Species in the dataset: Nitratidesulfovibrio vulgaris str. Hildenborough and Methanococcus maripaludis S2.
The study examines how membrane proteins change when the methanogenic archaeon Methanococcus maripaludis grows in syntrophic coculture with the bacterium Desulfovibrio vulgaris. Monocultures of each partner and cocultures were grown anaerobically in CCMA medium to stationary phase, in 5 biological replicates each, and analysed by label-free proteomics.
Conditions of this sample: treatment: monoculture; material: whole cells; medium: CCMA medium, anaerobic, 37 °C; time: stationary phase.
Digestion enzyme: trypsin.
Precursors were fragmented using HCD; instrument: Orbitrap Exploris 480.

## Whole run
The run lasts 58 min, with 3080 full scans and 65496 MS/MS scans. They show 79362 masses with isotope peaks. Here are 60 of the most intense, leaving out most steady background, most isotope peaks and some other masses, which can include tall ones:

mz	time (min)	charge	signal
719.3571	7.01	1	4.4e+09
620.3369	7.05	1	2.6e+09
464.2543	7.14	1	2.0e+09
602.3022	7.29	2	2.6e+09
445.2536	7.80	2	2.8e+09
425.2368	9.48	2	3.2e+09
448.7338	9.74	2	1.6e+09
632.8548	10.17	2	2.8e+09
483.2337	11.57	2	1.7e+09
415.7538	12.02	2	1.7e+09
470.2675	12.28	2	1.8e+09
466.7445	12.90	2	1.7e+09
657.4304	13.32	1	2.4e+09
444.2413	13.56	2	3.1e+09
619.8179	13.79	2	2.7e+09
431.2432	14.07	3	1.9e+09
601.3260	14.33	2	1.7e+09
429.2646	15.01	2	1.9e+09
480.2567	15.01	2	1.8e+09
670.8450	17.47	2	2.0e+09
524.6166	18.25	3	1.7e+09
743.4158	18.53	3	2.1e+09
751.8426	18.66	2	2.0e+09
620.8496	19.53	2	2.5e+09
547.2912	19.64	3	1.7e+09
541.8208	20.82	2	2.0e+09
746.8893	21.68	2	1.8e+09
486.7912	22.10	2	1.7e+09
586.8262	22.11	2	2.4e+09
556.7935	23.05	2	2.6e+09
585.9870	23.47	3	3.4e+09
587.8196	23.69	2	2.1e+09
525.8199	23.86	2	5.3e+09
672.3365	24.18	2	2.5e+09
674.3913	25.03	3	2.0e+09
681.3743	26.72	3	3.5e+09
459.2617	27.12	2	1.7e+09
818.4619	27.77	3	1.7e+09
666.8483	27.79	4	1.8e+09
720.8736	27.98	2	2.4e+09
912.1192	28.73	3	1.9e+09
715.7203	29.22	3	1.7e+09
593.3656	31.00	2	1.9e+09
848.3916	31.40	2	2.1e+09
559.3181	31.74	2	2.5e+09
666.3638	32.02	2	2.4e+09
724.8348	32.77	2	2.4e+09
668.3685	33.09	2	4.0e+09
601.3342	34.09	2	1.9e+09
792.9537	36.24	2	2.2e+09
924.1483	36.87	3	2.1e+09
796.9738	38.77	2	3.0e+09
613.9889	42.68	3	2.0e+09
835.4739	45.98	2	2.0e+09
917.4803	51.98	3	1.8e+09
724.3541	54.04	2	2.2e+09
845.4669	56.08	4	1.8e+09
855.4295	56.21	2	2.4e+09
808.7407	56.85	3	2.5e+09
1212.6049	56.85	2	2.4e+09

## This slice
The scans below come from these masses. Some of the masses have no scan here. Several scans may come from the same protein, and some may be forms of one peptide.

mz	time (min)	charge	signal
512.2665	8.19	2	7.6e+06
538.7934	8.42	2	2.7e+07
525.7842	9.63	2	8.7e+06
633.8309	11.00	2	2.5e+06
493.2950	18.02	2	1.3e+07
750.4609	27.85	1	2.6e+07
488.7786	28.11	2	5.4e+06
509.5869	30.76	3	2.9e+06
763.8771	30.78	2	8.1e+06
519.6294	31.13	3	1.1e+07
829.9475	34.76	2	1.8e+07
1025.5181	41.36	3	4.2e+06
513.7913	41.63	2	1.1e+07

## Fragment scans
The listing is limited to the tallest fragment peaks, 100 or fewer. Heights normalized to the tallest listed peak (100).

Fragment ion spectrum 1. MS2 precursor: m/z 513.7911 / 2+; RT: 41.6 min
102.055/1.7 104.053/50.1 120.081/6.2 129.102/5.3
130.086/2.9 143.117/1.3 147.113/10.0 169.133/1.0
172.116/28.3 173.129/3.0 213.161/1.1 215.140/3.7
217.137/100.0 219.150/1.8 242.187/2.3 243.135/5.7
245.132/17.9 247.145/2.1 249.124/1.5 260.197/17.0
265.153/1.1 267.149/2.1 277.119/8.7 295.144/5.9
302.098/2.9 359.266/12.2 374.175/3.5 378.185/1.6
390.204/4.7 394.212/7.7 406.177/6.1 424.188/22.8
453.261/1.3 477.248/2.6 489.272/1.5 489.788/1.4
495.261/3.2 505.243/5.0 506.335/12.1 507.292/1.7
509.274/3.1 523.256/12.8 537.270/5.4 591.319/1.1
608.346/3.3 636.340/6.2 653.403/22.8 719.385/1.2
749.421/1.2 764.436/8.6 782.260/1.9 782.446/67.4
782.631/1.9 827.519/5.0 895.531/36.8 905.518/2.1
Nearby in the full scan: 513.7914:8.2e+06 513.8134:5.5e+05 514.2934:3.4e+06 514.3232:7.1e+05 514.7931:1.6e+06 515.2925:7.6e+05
Ranked matches: {"MLEFFVLK": "99%"}
Protein: Quercetin dioxygenase-like cupin family protein (MMP0723, Q6LZA6)
Fragment assignments:
mz,ion
102.055,immonium E
104.053,immonium M
120.081,immonium F
129.102,y1-H2O
130.086,y1-NH3
147.113,y1
213.161,int. VL
215.140,int. LE-CO
217.137,a2
219.150,int. FV-CO
242.187,y2-H2O
243.135,int. LE
245.132,b2
247.145,int. FV
249.124,int. EF-CO
260.197,y2
267.149,int. FF-CO
277.119,int. EF
295.144,int. FF
359.266,y3
374.175,b3
390.204,int. LEF
394.212,int. FFV
406.177,int. EFF-H2O
424.188,int. EFF
506.335,y4
523.256,int. EFFV
537.270,int. LEFF
653.403,y5
764.436,y6-H2O
782.446,y6
895.531,y7

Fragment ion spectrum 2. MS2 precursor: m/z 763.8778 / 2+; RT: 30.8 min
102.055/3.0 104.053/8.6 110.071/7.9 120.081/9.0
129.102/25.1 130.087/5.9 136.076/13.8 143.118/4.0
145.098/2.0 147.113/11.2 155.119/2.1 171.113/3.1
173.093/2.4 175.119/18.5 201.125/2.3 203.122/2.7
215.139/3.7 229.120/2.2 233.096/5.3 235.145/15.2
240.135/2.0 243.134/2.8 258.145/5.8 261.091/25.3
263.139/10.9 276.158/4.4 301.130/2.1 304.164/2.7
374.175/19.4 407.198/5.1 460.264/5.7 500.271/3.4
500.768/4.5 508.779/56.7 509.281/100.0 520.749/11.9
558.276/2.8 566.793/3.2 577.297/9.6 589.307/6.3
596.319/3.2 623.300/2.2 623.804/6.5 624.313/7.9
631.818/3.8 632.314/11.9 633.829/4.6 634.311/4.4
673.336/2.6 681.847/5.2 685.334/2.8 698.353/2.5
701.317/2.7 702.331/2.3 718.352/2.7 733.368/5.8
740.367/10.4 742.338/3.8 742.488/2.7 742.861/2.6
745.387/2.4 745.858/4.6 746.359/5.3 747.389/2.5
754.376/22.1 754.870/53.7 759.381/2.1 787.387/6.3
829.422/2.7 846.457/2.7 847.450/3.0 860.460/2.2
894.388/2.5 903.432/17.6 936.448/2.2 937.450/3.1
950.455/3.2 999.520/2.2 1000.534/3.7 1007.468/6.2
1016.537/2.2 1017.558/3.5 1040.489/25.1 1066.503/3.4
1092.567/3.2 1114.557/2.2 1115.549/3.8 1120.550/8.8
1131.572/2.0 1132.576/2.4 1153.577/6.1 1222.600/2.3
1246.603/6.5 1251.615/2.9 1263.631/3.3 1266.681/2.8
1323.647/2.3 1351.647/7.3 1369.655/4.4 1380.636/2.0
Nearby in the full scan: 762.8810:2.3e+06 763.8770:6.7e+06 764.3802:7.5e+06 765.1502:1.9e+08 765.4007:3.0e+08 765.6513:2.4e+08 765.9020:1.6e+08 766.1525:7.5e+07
Ranked matches: {"MELIHYYGLMEK": "95%"}
Protein: Basic helix-loop-helix dimerization domain bHLH:Peptidase U7:Signal peptide peptidase, SppA 36 kDa type (MMP1069, Q6LYC2)
Fragment assignments:
mz,ion
102.055,immonium E
104.053,immonium M
110.071,immonium H
129.102,y1-H2O
130.087,y1-NH3
136.076,immonium Y
147.113,y1
233.096,a2
258.145,y2-H2O
261.091,b2
276.158,y2
374.175,b3
407.198,y3
520.749,y8^2
577.297,y5
624.313,b5
633.829,y10^2
698.353,y11^2
740.367,y6
754.870,prec-H2O^2
787.387,b6
903.432,y7
950.455,b7
1007.468,b8
1040.489,y8
1120.550,b9
1153.577,y9
1380.636,b11

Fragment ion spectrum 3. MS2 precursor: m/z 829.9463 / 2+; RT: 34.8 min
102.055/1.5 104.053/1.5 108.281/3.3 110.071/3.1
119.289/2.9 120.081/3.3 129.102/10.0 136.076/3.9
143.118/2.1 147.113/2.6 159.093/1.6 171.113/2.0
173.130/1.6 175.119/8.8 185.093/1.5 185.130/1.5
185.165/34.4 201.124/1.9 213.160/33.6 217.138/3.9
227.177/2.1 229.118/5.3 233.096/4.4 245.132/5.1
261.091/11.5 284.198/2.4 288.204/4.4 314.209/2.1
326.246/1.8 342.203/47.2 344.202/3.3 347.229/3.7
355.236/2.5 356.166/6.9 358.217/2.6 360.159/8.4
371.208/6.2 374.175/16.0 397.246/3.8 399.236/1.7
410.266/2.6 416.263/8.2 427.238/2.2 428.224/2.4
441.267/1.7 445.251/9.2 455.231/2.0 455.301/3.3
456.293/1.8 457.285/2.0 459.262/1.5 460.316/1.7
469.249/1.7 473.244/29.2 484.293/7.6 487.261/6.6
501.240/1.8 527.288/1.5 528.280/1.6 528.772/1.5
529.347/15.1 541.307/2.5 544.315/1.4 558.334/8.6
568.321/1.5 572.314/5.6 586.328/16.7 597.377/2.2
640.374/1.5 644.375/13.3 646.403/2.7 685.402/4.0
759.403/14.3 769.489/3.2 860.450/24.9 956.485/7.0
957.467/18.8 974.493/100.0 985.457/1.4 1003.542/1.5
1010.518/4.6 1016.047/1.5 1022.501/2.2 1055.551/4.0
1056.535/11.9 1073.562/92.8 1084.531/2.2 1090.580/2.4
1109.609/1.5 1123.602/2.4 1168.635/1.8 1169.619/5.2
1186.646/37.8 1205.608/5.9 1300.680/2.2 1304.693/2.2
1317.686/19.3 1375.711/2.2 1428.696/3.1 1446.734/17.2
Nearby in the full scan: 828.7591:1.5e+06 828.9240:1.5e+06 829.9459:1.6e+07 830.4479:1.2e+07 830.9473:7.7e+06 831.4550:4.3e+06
Ranked matches: {"LVEMLVNTDDIQIR": "99%"}
Protein: Quercetin dioxygenase-like cupin family protein (MMP0723, Q6LZA6)
Fragment assignments:
mz,ion
102.055,immonium E
104.053,immonium M
175.119,y1
185.165,a2
201.124,int. VE-CO
213.160,b2
217.138,int. ML-CO
229.118,int. VE
233.096,int. EM-CO
245.132,int. ML
261.091,int. EM
288.204,y2
314.209,a3
342.203,b3
344.202,int. MLV
356.166,int. EML-H2O
360.159,int. VEM
374.175,int. EML
399.236,y3-NH3
416.263,y3
445.251,a4
455.231,b4-H2O
473.244,b4
528.280,y9-H2O^2
528.772,y9-NH3^2
529.347,y4
558.334,a5
568.321,b5-H2O
586.328,b5
644.375,y5
685.402,b6
759.403,y6
860.450,y7
956.485,y8-H2O
957.467,y8-NH3
974.493,y8
1055.551,y9-H2O
1056.535,y9-NH3
1073.562,y9
1168.635,y10-H2O
1169.619,y10-NH3
1186.646,y10
1317.686,y11
1446.734,y12
Looks chimeric with: GLIAVDSSDADLIITR, charge 2, m/z 829.96; its peaks: b2 171.113, b3 284.198, b4 355.236, y9 1003.542, y10 1090.580, y11 1205.608, y13 1375.711

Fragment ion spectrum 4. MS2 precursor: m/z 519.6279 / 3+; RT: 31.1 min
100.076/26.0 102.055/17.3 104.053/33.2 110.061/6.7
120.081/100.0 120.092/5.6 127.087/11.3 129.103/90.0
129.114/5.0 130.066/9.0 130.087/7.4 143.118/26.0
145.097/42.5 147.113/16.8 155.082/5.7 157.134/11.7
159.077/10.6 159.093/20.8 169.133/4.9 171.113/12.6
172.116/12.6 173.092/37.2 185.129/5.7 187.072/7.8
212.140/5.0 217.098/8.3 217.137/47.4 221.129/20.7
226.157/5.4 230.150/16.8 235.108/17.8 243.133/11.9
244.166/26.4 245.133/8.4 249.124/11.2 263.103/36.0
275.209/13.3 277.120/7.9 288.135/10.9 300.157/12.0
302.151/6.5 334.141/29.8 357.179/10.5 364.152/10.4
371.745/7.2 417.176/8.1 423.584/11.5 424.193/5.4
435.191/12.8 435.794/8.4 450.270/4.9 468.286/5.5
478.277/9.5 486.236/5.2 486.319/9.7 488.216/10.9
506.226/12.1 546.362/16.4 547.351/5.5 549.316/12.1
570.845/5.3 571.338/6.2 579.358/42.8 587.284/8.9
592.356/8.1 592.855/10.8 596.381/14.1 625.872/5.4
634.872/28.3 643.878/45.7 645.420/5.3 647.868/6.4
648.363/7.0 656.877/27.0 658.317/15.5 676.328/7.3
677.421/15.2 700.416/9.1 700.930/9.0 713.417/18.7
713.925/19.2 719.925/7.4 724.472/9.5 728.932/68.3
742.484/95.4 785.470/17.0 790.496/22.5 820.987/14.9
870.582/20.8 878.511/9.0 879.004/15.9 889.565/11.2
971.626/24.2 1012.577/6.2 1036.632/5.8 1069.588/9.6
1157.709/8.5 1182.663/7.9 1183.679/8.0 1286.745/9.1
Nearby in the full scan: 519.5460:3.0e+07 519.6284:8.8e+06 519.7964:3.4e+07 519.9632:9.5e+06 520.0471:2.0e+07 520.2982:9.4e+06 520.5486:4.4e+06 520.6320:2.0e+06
Compared with scan 1, this peptide measures about 530.29 Da heavier. Shared peaks include scan 1's b2 and y1. Moved by the same mass: scan 1's y2 to 790.496 (y7 here), y3 to 889.565 (y8 here), y4 to 1036.632 (y9 here).
Ranked matches: {"MLEFFVLKAPHPK": "99%"}
Protein: Quercetin dioxygenase-like cupin family protein (MMP0723, Q6LZA6)
Fragment assignments:
mz,ion
102.055,immonium E
104.053,immonium M
120.081,immonium F
129.103,y1-H2O
130.087,y1-NH3
147.113,y1
217.137,a2
226.157,y2-H2O
244.166,y2
245.133,b2
478.277,y4
549.316,y5
592.356,y10^2
592.855,y10^2 M+1
647.868,y11-H2O^2
648.363,b11-H2O^2
656.877,y11^2
713.417,y12^2
713.925,y12^2 M+1
790.496,y7
889.565,y8
1036.632,y9
Looks chimeric with: ATFDALGIEWTKPVGTIKK, charge 4, m/z 519.55; its peaks: b2 173.092, y2 275.209, b4 435.191, b5 506.226, y5 546.362, b7 676.328, y7 742.484, y8 870.582, y9 971.626, y10 1157.709, y11 1286.745

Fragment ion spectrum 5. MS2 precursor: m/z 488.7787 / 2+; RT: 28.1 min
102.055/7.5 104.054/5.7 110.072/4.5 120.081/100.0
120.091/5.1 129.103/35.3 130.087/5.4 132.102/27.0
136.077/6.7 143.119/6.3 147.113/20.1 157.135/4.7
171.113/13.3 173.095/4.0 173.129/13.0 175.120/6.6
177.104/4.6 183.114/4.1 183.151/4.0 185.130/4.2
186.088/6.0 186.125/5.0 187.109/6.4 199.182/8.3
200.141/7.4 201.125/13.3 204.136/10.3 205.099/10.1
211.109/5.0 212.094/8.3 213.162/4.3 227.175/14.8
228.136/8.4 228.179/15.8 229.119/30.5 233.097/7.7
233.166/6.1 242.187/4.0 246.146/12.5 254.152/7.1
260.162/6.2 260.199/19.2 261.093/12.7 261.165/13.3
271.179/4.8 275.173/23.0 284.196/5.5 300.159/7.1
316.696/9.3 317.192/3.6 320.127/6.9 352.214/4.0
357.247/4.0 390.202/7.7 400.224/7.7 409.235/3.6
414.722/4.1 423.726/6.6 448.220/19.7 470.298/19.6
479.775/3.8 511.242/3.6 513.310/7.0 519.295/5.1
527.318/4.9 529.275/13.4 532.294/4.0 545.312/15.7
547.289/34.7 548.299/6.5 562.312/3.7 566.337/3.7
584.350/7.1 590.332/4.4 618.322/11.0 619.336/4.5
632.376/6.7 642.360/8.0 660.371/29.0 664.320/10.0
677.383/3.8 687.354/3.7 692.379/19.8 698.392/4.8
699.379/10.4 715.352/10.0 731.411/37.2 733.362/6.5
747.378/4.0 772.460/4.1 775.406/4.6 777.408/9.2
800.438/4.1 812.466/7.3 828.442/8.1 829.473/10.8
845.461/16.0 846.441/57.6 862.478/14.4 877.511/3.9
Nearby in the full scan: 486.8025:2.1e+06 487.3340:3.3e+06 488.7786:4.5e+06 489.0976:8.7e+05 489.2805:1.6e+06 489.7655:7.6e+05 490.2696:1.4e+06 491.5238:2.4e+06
Ranked matches: no reliable match

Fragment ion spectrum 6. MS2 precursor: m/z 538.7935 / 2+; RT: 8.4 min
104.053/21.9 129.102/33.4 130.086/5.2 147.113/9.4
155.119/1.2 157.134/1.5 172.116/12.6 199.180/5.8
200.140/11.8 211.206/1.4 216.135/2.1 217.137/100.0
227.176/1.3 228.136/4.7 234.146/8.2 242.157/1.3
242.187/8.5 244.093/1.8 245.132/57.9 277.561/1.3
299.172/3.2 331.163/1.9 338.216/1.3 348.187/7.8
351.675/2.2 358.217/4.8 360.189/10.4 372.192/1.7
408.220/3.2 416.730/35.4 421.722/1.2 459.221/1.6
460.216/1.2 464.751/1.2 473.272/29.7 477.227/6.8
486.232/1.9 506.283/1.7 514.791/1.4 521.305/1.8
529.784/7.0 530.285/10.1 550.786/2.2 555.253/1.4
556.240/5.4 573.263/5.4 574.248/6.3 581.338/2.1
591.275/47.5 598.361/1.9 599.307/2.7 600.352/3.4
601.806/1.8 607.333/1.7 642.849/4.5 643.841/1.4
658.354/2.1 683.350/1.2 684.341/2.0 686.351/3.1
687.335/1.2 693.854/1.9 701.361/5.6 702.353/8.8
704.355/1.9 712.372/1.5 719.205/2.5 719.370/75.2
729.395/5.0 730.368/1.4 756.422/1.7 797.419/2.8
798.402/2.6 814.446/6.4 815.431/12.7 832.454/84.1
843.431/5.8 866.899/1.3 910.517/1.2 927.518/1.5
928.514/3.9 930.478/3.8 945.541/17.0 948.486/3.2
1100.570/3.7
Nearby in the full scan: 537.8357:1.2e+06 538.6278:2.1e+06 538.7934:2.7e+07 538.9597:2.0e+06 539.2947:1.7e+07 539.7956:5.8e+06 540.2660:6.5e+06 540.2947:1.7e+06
Ranked matches: {"MLIKNENSK": "99%"}
Protein: Quercetin dioxygenase-like cupin family protein (MMP0723, Q6LZA6)
Fragment assignments:
mz,ion
104.053,immonium M
129.102,y1-H2O
130.086,y1-NH3
147.113,y1
199.180,int. LI-CO
216.135,y2-H2O
217.137,a2
227.176,int. LI
234.146,y2
242.187,int. IK
244.093,int. NE
245.132,b2
331.163,y3-NH3
348.187,y3
351.675,y6-NH3^2
358.217,b3
360.189,y6^2
408.220,y7-NH3^2
416.730,y7^2
459.221,y4-H2O
473.272,y8^2
477.227,y4
486.232,int. KNEN
529.784,prec-H2O^2
530.285,prec-NH3^2
573.263,y5-H2O
574.248,y5-NH3
591.275,y5
600.352,b5
701.361,y6-H2O
712.372,b6-NH3
719.370,y6
729.395,b6
814.446,y7-H2O
815.431,y7-NH3
832.454,y7
928.514,y8-NH3
930.478,b8
945.541,y8

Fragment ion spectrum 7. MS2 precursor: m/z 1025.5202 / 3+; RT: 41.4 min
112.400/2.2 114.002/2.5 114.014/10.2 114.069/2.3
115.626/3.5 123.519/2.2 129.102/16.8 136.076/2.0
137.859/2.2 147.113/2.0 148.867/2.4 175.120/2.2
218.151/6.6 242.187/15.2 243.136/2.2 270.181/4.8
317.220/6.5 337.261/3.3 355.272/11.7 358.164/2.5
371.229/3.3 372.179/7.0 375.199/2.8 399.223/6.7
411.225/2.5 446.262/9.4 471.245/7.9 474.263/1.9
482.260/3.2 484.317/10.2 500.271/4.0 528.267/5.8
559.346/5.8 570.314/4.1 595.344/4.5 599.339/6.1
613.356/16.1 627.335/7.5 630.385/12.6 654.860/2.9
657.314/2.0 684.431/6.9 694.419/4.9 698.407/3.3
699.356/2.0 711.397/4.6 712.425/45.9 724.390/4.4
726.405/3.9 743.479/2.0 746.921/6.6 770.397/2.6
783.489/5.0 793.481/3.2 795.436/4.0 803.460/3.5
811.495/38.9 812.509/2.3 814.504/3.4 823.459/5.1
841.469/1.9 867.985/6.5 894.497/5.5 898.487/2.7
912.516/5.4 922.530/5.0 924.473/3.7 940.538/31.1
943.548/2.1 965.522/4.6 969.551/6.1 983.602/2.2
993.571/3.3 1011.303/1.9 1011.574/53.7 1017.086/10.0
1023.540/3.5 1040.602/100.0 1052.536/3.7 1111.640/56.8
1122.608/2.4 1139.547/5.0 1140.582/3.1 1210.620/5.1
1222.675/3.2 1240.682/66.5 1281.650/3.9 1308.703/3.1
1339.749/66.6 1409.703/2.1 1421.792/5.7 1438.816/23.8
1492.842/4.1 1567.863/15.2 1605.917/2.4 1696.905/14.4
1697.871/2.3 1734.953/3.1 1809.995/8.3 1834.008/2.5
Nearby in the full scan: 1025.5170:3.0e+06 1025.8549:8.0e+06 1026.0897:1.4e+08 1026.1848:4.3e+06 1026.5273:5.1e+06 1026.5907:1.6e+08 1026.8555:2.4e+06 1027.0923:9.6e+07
Ranked matches: {"KPVVAYIENMGASAAYQAASSTNYIVAER": "90%"}
Protein: Basic helix-loop-helix dimerization domain bHLH:Peptidase U7:Signal peptide peptidase, SppA 36 kDa type (MMP1069, Q6LYC2)
Fragment assignments:
mz,ion
136.076,immonium Y
175.120,y1
375.199,y3
474.263,y4
570.314,y5-NH3
965.522,y8
1052.536,y9
1139.547,y10
1210.620,y11
1281.650,y12
1409.703,y13
Looks chimeric with: LKIEEVVEAPEAIALEVAK, charge 2, m/z 1026.09; its peaks: y1 147.113, y2 218.151, b2 242.187, y3 317.220, b3 355.272, y4 446.262, b4 484.317, y5 559.346, b5 613.356, y6 630.385, b6 712.425, b7 811.495, y8 814.504, b8 940.538, y9 943.548, b9 1011.574, y10 1040.602, y11 1111.640, y12 1240.682, b12 1308.703, y13 1339.749, b13 1421.792, y14 1438.816, y15 1567.863, b15 1605.917, y16 1696.905, b16 1734.953, y17 1809.995

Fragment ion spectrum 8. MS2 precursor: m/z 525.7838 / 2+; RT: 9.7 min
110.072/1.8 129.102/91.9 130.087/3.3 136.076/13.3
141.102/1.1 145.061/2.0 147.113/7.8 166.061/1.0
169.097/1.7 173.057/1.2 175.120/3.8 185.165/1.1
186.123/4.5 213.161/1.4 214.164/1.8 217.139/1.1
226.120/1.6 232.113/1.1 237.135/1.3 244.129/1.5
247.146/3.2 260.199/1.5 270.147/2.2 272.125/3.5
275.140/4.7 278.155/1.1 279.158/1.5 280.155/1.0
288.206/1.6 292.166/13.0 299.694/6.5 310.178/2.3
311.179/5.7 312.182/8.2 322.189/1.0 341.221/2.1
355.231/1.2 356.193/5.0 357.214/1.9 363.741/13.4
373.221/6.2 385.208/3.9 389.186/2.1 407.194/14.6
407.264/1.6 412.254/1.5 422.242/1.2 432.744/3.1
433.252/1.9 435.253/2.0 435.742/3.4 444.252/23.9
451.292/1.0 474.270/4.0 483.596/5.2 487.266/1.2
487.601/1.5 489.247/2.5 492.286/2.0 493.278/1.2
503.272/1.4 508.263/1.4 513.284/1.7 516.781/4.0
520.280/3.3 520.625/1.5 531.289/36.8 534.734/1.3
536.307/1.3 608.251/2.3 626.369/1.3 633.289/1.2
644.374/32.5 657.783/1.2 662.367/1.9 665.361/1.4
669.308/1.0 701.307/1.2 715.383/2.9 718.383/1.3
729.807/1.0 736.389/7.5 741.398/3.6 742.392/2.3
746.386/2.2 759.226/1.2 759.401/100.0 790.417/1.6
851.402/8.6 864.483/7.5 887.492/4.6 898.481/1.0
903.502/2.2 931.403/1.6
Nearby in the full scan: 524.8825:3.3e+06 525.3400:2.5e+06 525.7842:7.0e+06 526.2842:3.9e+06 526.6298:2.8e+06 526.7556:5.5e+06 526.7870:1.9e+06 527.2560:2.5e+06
Ranked matches: {"YKDIGTPTR": "99%"}
Protein: Basic helix-loop-helix dimerization domain bHLH:Peptidase U7:Signal peptide peptidase, SppA 36 kDa type (MMP1069, Q6LYC2)
Fragment assignments:
mz,ion
136.076,immonium Y
175.120,y1
244.129,int. KD
275.140,b2-NH3
292.166,b2
356.193,y3-NH3
357.214,int. KDI
373.221,y3
389.186,b3-H2O
407.194,b3
435.742,y8-NH3^2
444.252,y8^2
474.270,y4
492.286,a4
513.284,y5-H2O
516.781,prec-H2O^2
520.280,b4
531.289,y5
626.369,y6-H2O
644.374,y6
741.398,y7-H2O
759.401,y7
887.492,y8
Looks chimeric with: GKKAEEFLK, charge 2, m/z 525.30; its peaks: y1 147.113, b2 186.123, y2 260.199, y3 407.264, y4 536.307, y6 736.389, y7 864.483

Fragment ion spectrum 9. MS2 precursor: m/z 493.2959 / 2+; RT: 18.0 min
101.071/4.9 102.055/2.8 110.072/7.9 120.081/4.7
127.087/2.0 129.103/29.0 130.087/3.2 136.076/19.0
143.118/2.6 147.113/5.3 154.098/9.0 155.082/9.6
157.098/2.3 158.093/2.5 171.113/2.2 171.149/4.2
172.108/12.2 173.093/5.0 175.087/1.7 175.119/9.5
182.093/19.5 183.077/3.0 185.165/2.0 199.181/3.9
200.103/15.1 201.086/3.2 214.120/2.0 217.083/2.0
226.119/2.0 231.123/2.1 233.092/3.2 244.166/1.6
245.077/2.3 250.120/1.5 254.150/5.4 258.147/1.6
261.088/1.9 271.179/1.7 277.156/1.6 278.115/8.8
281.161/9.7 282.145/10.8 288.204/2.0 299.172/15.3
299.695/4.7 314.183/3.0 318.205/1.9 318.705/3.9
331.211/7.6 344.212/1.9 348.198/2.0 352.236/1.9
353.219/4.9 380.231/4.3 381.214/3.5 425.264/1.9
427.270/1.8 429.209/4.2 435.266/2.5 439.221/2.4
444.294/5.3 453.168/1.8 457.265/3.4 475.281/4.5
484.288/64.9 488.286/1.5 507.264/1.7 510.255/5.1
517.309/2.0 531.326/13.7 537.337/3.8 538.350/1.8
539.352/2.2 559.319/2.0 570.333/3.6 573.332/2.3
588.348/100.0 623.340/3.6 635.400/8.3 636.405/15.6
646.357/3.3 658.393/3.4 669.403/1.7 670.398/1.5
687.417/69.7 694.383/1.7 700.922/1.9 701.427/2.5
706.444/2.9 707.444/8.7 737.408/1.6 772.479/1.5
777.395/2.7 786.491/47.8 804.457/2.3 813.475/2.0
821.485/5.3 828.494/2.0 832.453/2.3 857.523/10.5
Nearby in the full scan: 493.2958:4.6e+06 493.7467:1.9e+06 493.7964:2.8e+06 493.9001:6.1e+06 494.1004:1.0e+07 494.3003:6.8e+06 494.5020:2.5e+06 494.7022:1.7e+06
Ranked matches: {"QAVVGSIGVR": "99%"}
Protein: Basic helix-loop-helix dimerization domain bHLH:Peptidase U7:Signal peptide peptidase, SppA 36 kDa type (MMP1069, Q6LYC2)
Fragment assignments:
mz,ion
101.071,a1
129.103,int. VG-CO
143.118,int. AV-CO
157.098,int. VG
158.093,y1-NH3
171.113,int. AV
172.108,a2
175.119,y1
182.093,b2-H2O
183.077,b2-NH3
200.103,b2
258.147,int. GSI
271.179,a3
281.161,b3-H2O
282.145,b3-NH3
299.172,b3
314.183,y3-NH3
331.211,y3
344.212,y7^2
380.231,b4-H2O
381.214,b4-NH3
427.270,y4-NH3
444.294,y4
484.288,prec-H2O^2
531.326,y5
570.333,y6-H2O
588.348,y6
669.403,y7-H2O
687.417,y7
694.383,b8-H2O
786.491,y8
857.523,y9

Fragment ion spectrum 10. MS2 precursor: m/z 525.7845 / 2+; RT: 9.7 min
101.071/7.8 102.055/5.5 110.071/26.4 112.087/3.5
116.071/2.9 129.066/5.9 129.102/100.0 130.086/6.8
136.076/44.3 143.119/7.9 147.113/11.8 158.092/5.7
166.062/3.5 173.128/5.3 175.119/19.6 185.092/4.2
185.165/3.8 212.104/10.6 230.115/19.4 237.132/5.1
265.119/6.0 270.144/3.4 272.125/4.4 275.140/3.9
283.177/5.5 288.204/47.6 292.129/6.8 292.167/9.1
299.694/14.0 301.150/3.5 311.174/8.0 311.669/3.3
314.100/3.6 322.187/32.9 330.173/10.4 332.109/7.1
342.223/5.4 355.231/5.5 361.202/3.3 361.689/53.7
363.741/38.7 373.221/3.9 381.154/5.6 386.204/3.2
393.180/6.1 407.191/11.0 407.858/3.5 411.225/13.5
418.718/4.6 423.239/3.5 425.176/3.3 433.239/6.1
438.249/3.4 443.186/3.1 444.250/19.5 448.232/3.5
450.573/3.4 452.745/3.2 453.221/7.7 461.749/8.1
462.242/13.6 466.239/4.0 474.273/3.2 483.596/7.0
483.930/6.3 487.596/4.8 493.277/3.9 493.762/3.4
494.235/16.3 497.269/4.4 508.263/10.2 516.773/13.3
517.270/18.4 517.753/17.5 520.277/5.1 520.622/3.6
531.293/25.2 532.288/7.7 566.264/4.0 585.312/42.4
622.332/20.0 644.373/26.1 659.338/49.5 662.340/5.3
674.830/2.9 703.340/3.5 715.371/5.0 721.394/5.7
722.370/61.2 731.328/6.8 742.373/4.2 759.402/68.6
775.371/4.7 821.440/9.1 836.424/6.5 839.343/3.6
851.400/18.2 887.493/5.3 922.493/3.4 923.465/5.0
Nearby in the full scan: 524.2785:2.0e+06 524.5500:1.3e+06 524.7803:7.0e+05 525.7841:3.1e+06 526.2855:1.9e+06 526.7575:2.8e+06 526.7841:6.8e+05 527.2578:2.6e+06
Same precursor as scan 8 and at about the same time. Shared peaks include that scan's y1, y3, y4, y5, y6, y7, y8 and y8^2.
Ranked matches: {"YKDIGTPTR": "99%"}
Protein: Basic helix-loop-helix dimerization domain bHLH:Peptidase U7:Signal peptide peptidase, SppA 36 kDa type (MMP1069, Q6LYC2)
Fragment assignments:
mz,ion
112.087,immonium R-NH3
136.076,immonium Y
158.092,y1-NH3
175.119,y1
275.140,b2-NH3
292.167,b2
373.221,y3
407.191,b3
444.250,y8^2
474.273,y4
516.773,prec-H2O^2
517.270,prec-NH3^2
520.277,b4
531.293,y5
644.373,y6
742.373,y7-NH3
759.402,y7
887.493,y8
Looks chimeric with: ESDVKGDFR, charge 2, m/z 526.76; its peaks: y2 322.187, b3 332.109, y4 494.235, y5 622.332, y7 836.424, y8 923.465

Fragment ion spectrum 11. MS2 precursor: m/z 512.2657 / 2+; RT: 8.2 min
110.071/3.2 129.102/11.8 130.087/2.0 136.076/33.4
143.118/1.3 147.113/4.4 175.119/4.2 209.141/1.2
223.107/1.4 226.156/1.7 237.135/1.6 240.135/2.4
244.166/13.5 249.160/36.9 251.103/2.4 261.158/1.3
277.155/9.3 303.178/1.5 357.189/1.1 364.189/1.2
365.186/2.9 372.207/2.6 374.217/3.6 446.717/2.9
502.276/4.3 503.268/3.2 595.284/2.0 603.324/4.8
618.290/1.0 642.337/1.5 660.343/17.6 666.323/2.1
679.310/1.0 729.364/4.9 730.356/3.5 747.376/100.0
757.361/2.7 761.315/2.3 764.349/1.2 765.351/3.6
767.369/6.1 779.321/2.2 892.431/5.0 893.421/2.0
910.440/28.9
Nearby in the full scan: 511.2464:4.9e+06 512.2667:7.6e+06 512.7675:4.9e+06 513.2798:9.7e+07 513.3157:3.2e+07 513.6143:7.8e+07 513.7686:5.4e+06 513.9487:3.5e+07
Ranked matches: {"IYSGTQAQR": "99%"}
Protein: Basic helix-loop-helix dimerization domain bHLH:Peptidase U7:Signal peptide peptidase, SppA 36 kDa type (MMP1069, Q6LYC2)
Fragment assignments:
mz,ion
136.076,immonium Y
175.119,y1
223.107,int. YS-CO
249.160,a2
251.103,int. YS
277.155,b2
303.178,y2
357.189,y3-NH3
364.189,b3
365.186,y7-H2O^2
374.217,y3
446.717,y8-H2O^2
502.276,y4
603.324,y5
642.337,y6-H2O
660.343,y6
729.364,y7-H2O
730.356,y7-NH3
747.376,y7
892.431,y8-H2O
893.421,y8-NH3
910.440,y8

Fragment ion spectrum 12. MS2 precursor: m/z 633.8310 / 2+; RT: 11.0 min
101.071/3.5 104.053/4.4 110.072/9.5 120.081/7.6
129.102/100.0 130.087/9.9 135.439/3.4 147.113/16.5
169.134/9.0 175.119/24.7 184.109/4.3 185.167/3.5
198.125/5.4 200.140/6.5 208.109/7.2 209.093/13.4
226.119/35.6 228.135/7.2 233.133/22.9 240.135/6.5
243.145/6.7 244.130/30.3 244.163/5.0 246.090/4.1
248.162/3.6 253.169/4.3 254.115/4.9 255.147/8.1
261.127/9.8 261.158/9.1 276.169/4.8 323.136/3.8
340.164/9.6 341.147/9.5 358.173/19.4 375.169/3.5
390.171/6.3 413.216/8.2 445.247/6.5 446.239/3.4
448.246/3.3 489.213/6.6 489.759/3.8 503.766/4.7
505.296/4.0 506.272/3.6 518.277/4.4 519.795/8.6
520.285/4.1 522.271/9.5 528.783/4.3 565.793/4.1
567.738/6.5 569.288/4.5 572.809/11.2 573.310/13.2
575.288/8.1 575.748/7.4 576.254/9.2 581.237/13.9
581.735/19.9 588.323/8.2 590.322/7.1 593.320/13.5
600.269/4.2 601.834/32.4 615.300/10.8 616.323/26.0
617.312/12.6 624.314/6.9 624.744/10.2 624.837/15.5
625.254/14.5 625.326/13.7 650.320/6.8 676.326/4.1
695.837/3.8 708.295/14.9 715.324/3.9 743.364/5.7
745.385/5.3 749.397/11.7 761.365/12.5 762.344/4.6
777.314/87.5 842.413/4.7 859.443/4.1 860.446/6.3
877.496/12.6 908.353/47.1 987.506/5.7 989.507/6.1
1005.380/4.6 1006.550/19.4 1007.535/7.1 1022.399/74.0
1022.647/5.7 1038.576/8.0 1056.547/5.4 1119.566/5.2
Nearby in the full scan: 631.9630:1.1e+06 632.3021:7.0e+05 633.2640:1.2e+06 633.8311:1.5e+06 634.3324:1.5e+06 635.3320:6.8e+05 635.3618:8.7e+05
Ranked matches: {"M[Oxidation]IEKVQNFNK": "99%"}
Protein: Quercetin dioxygenase-like cupin family protein (MMP0723, Q6LZA6)
Fragment assignments:
mz,ion
101.071,immonium Q
104.053,immonium M
120.081,immonium F
129.102,y1-H2O
130.087,y1-NH3
147.113,y1
233.133,a2
243.145,y2-H2O
244.130,y2-NH3
261.127,b2
261.158,y2
390.171,b3
503.766,y8^2
522.271,y4
601.834,prec-CH4SO^2
625.326,prec-NH3^2
650.320,y5
745.385,b6
749.397,y6
842.413,b7-NH3
859.443,b7
860.446,y7-NH3
877.496,y7
989.507,y8-NH3
1006.550,y8
1056.547,b9-CH4SO

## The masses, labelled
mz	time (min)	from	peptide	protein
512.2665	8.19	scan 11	IYSGTQAQR	Basic helix-loop-helix dimerization domain bHLH:Peptidase U7:Signal peptide peptidase, SppA 36 kDa type (Q6LYC2)
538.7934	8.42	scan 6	MLIKNENSK	Quercetin dioxygenase-like cupin family protein (Q6LZA6)
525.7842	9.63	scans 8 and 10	YKDIGTPTR	Basic helix-loop-helix dimerization domain bHLH:Peptidase U7:Signal peptide peptidase, SppA 36 kDa type (Q6LYC2)
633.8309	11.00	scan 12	M[Oxidation]IEKVQNFNK	Quercetin dioxygenase-like cupin family protein (Q6LZA6)
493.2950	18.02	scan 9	QAVVGSIGVR	Basic helix-loop-helix dimerization domain bHLH:Peptidase U7:Signal peptide peptidase, SppA 36 kDa type (Q6LYC2)
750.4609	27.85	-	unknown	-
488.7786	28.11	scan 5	unknown	-
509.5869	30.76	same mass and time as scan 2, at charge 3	MELIHYYGLMEK	Basic helix-loop-helix dimerization domain bHLH:Peptidase U7:Signal peptide peptidase, SppA 36 kDa type (Q6LYC2)
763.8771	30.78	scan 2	MELIHYYGLMEK	Basic helix-loop-helix dimerization domain bHLH:Peptidase U7:Signal peptide peptidase, SppA 36 kDa type (Q6LYC2)
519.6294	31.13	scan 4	MLEFFVLKAPHPK	Quercetin dioxygenase-like cupin family protein (Q6LZA6)
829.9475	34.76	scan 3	LVEMLVNTDDIQIR	Quercetin dioxygenase-like cupin family protein (Q6LZA6)
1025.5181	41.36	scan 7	KPVVAYIENMGASAAYQAASSTNYIVAER	Basic helix-loop-helix dimerization domain bHLH:Peptidase U7:Signal peptide peptidase, SppA 36 kDa type (Q6LYC2)
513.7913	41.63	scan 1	MLEFFVLK	Quercetin dioxygenase-like cupin family protein (Q6LZA6)

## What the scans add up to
- Scans 1, 3, 4, 6 and 12: 5 peptides of Quercetin dioxygenase-like cupin family protein (MMP0723, Q6LZA6). These scans cover residues 1-10, 15-28 and 82-103 of its 114 residues.
- Scans 2, 7, 8, 9, 10 and 11: 5 peptides of Basic helix-loop-helix dimerization domain bHLH:Peptidase U7:Signal peptide peptidase, SppA 36 kDa type (MMP1069, Q6LYC2). These scans cover residues 109-159, 172-180 and 224-232 of its 308 residues.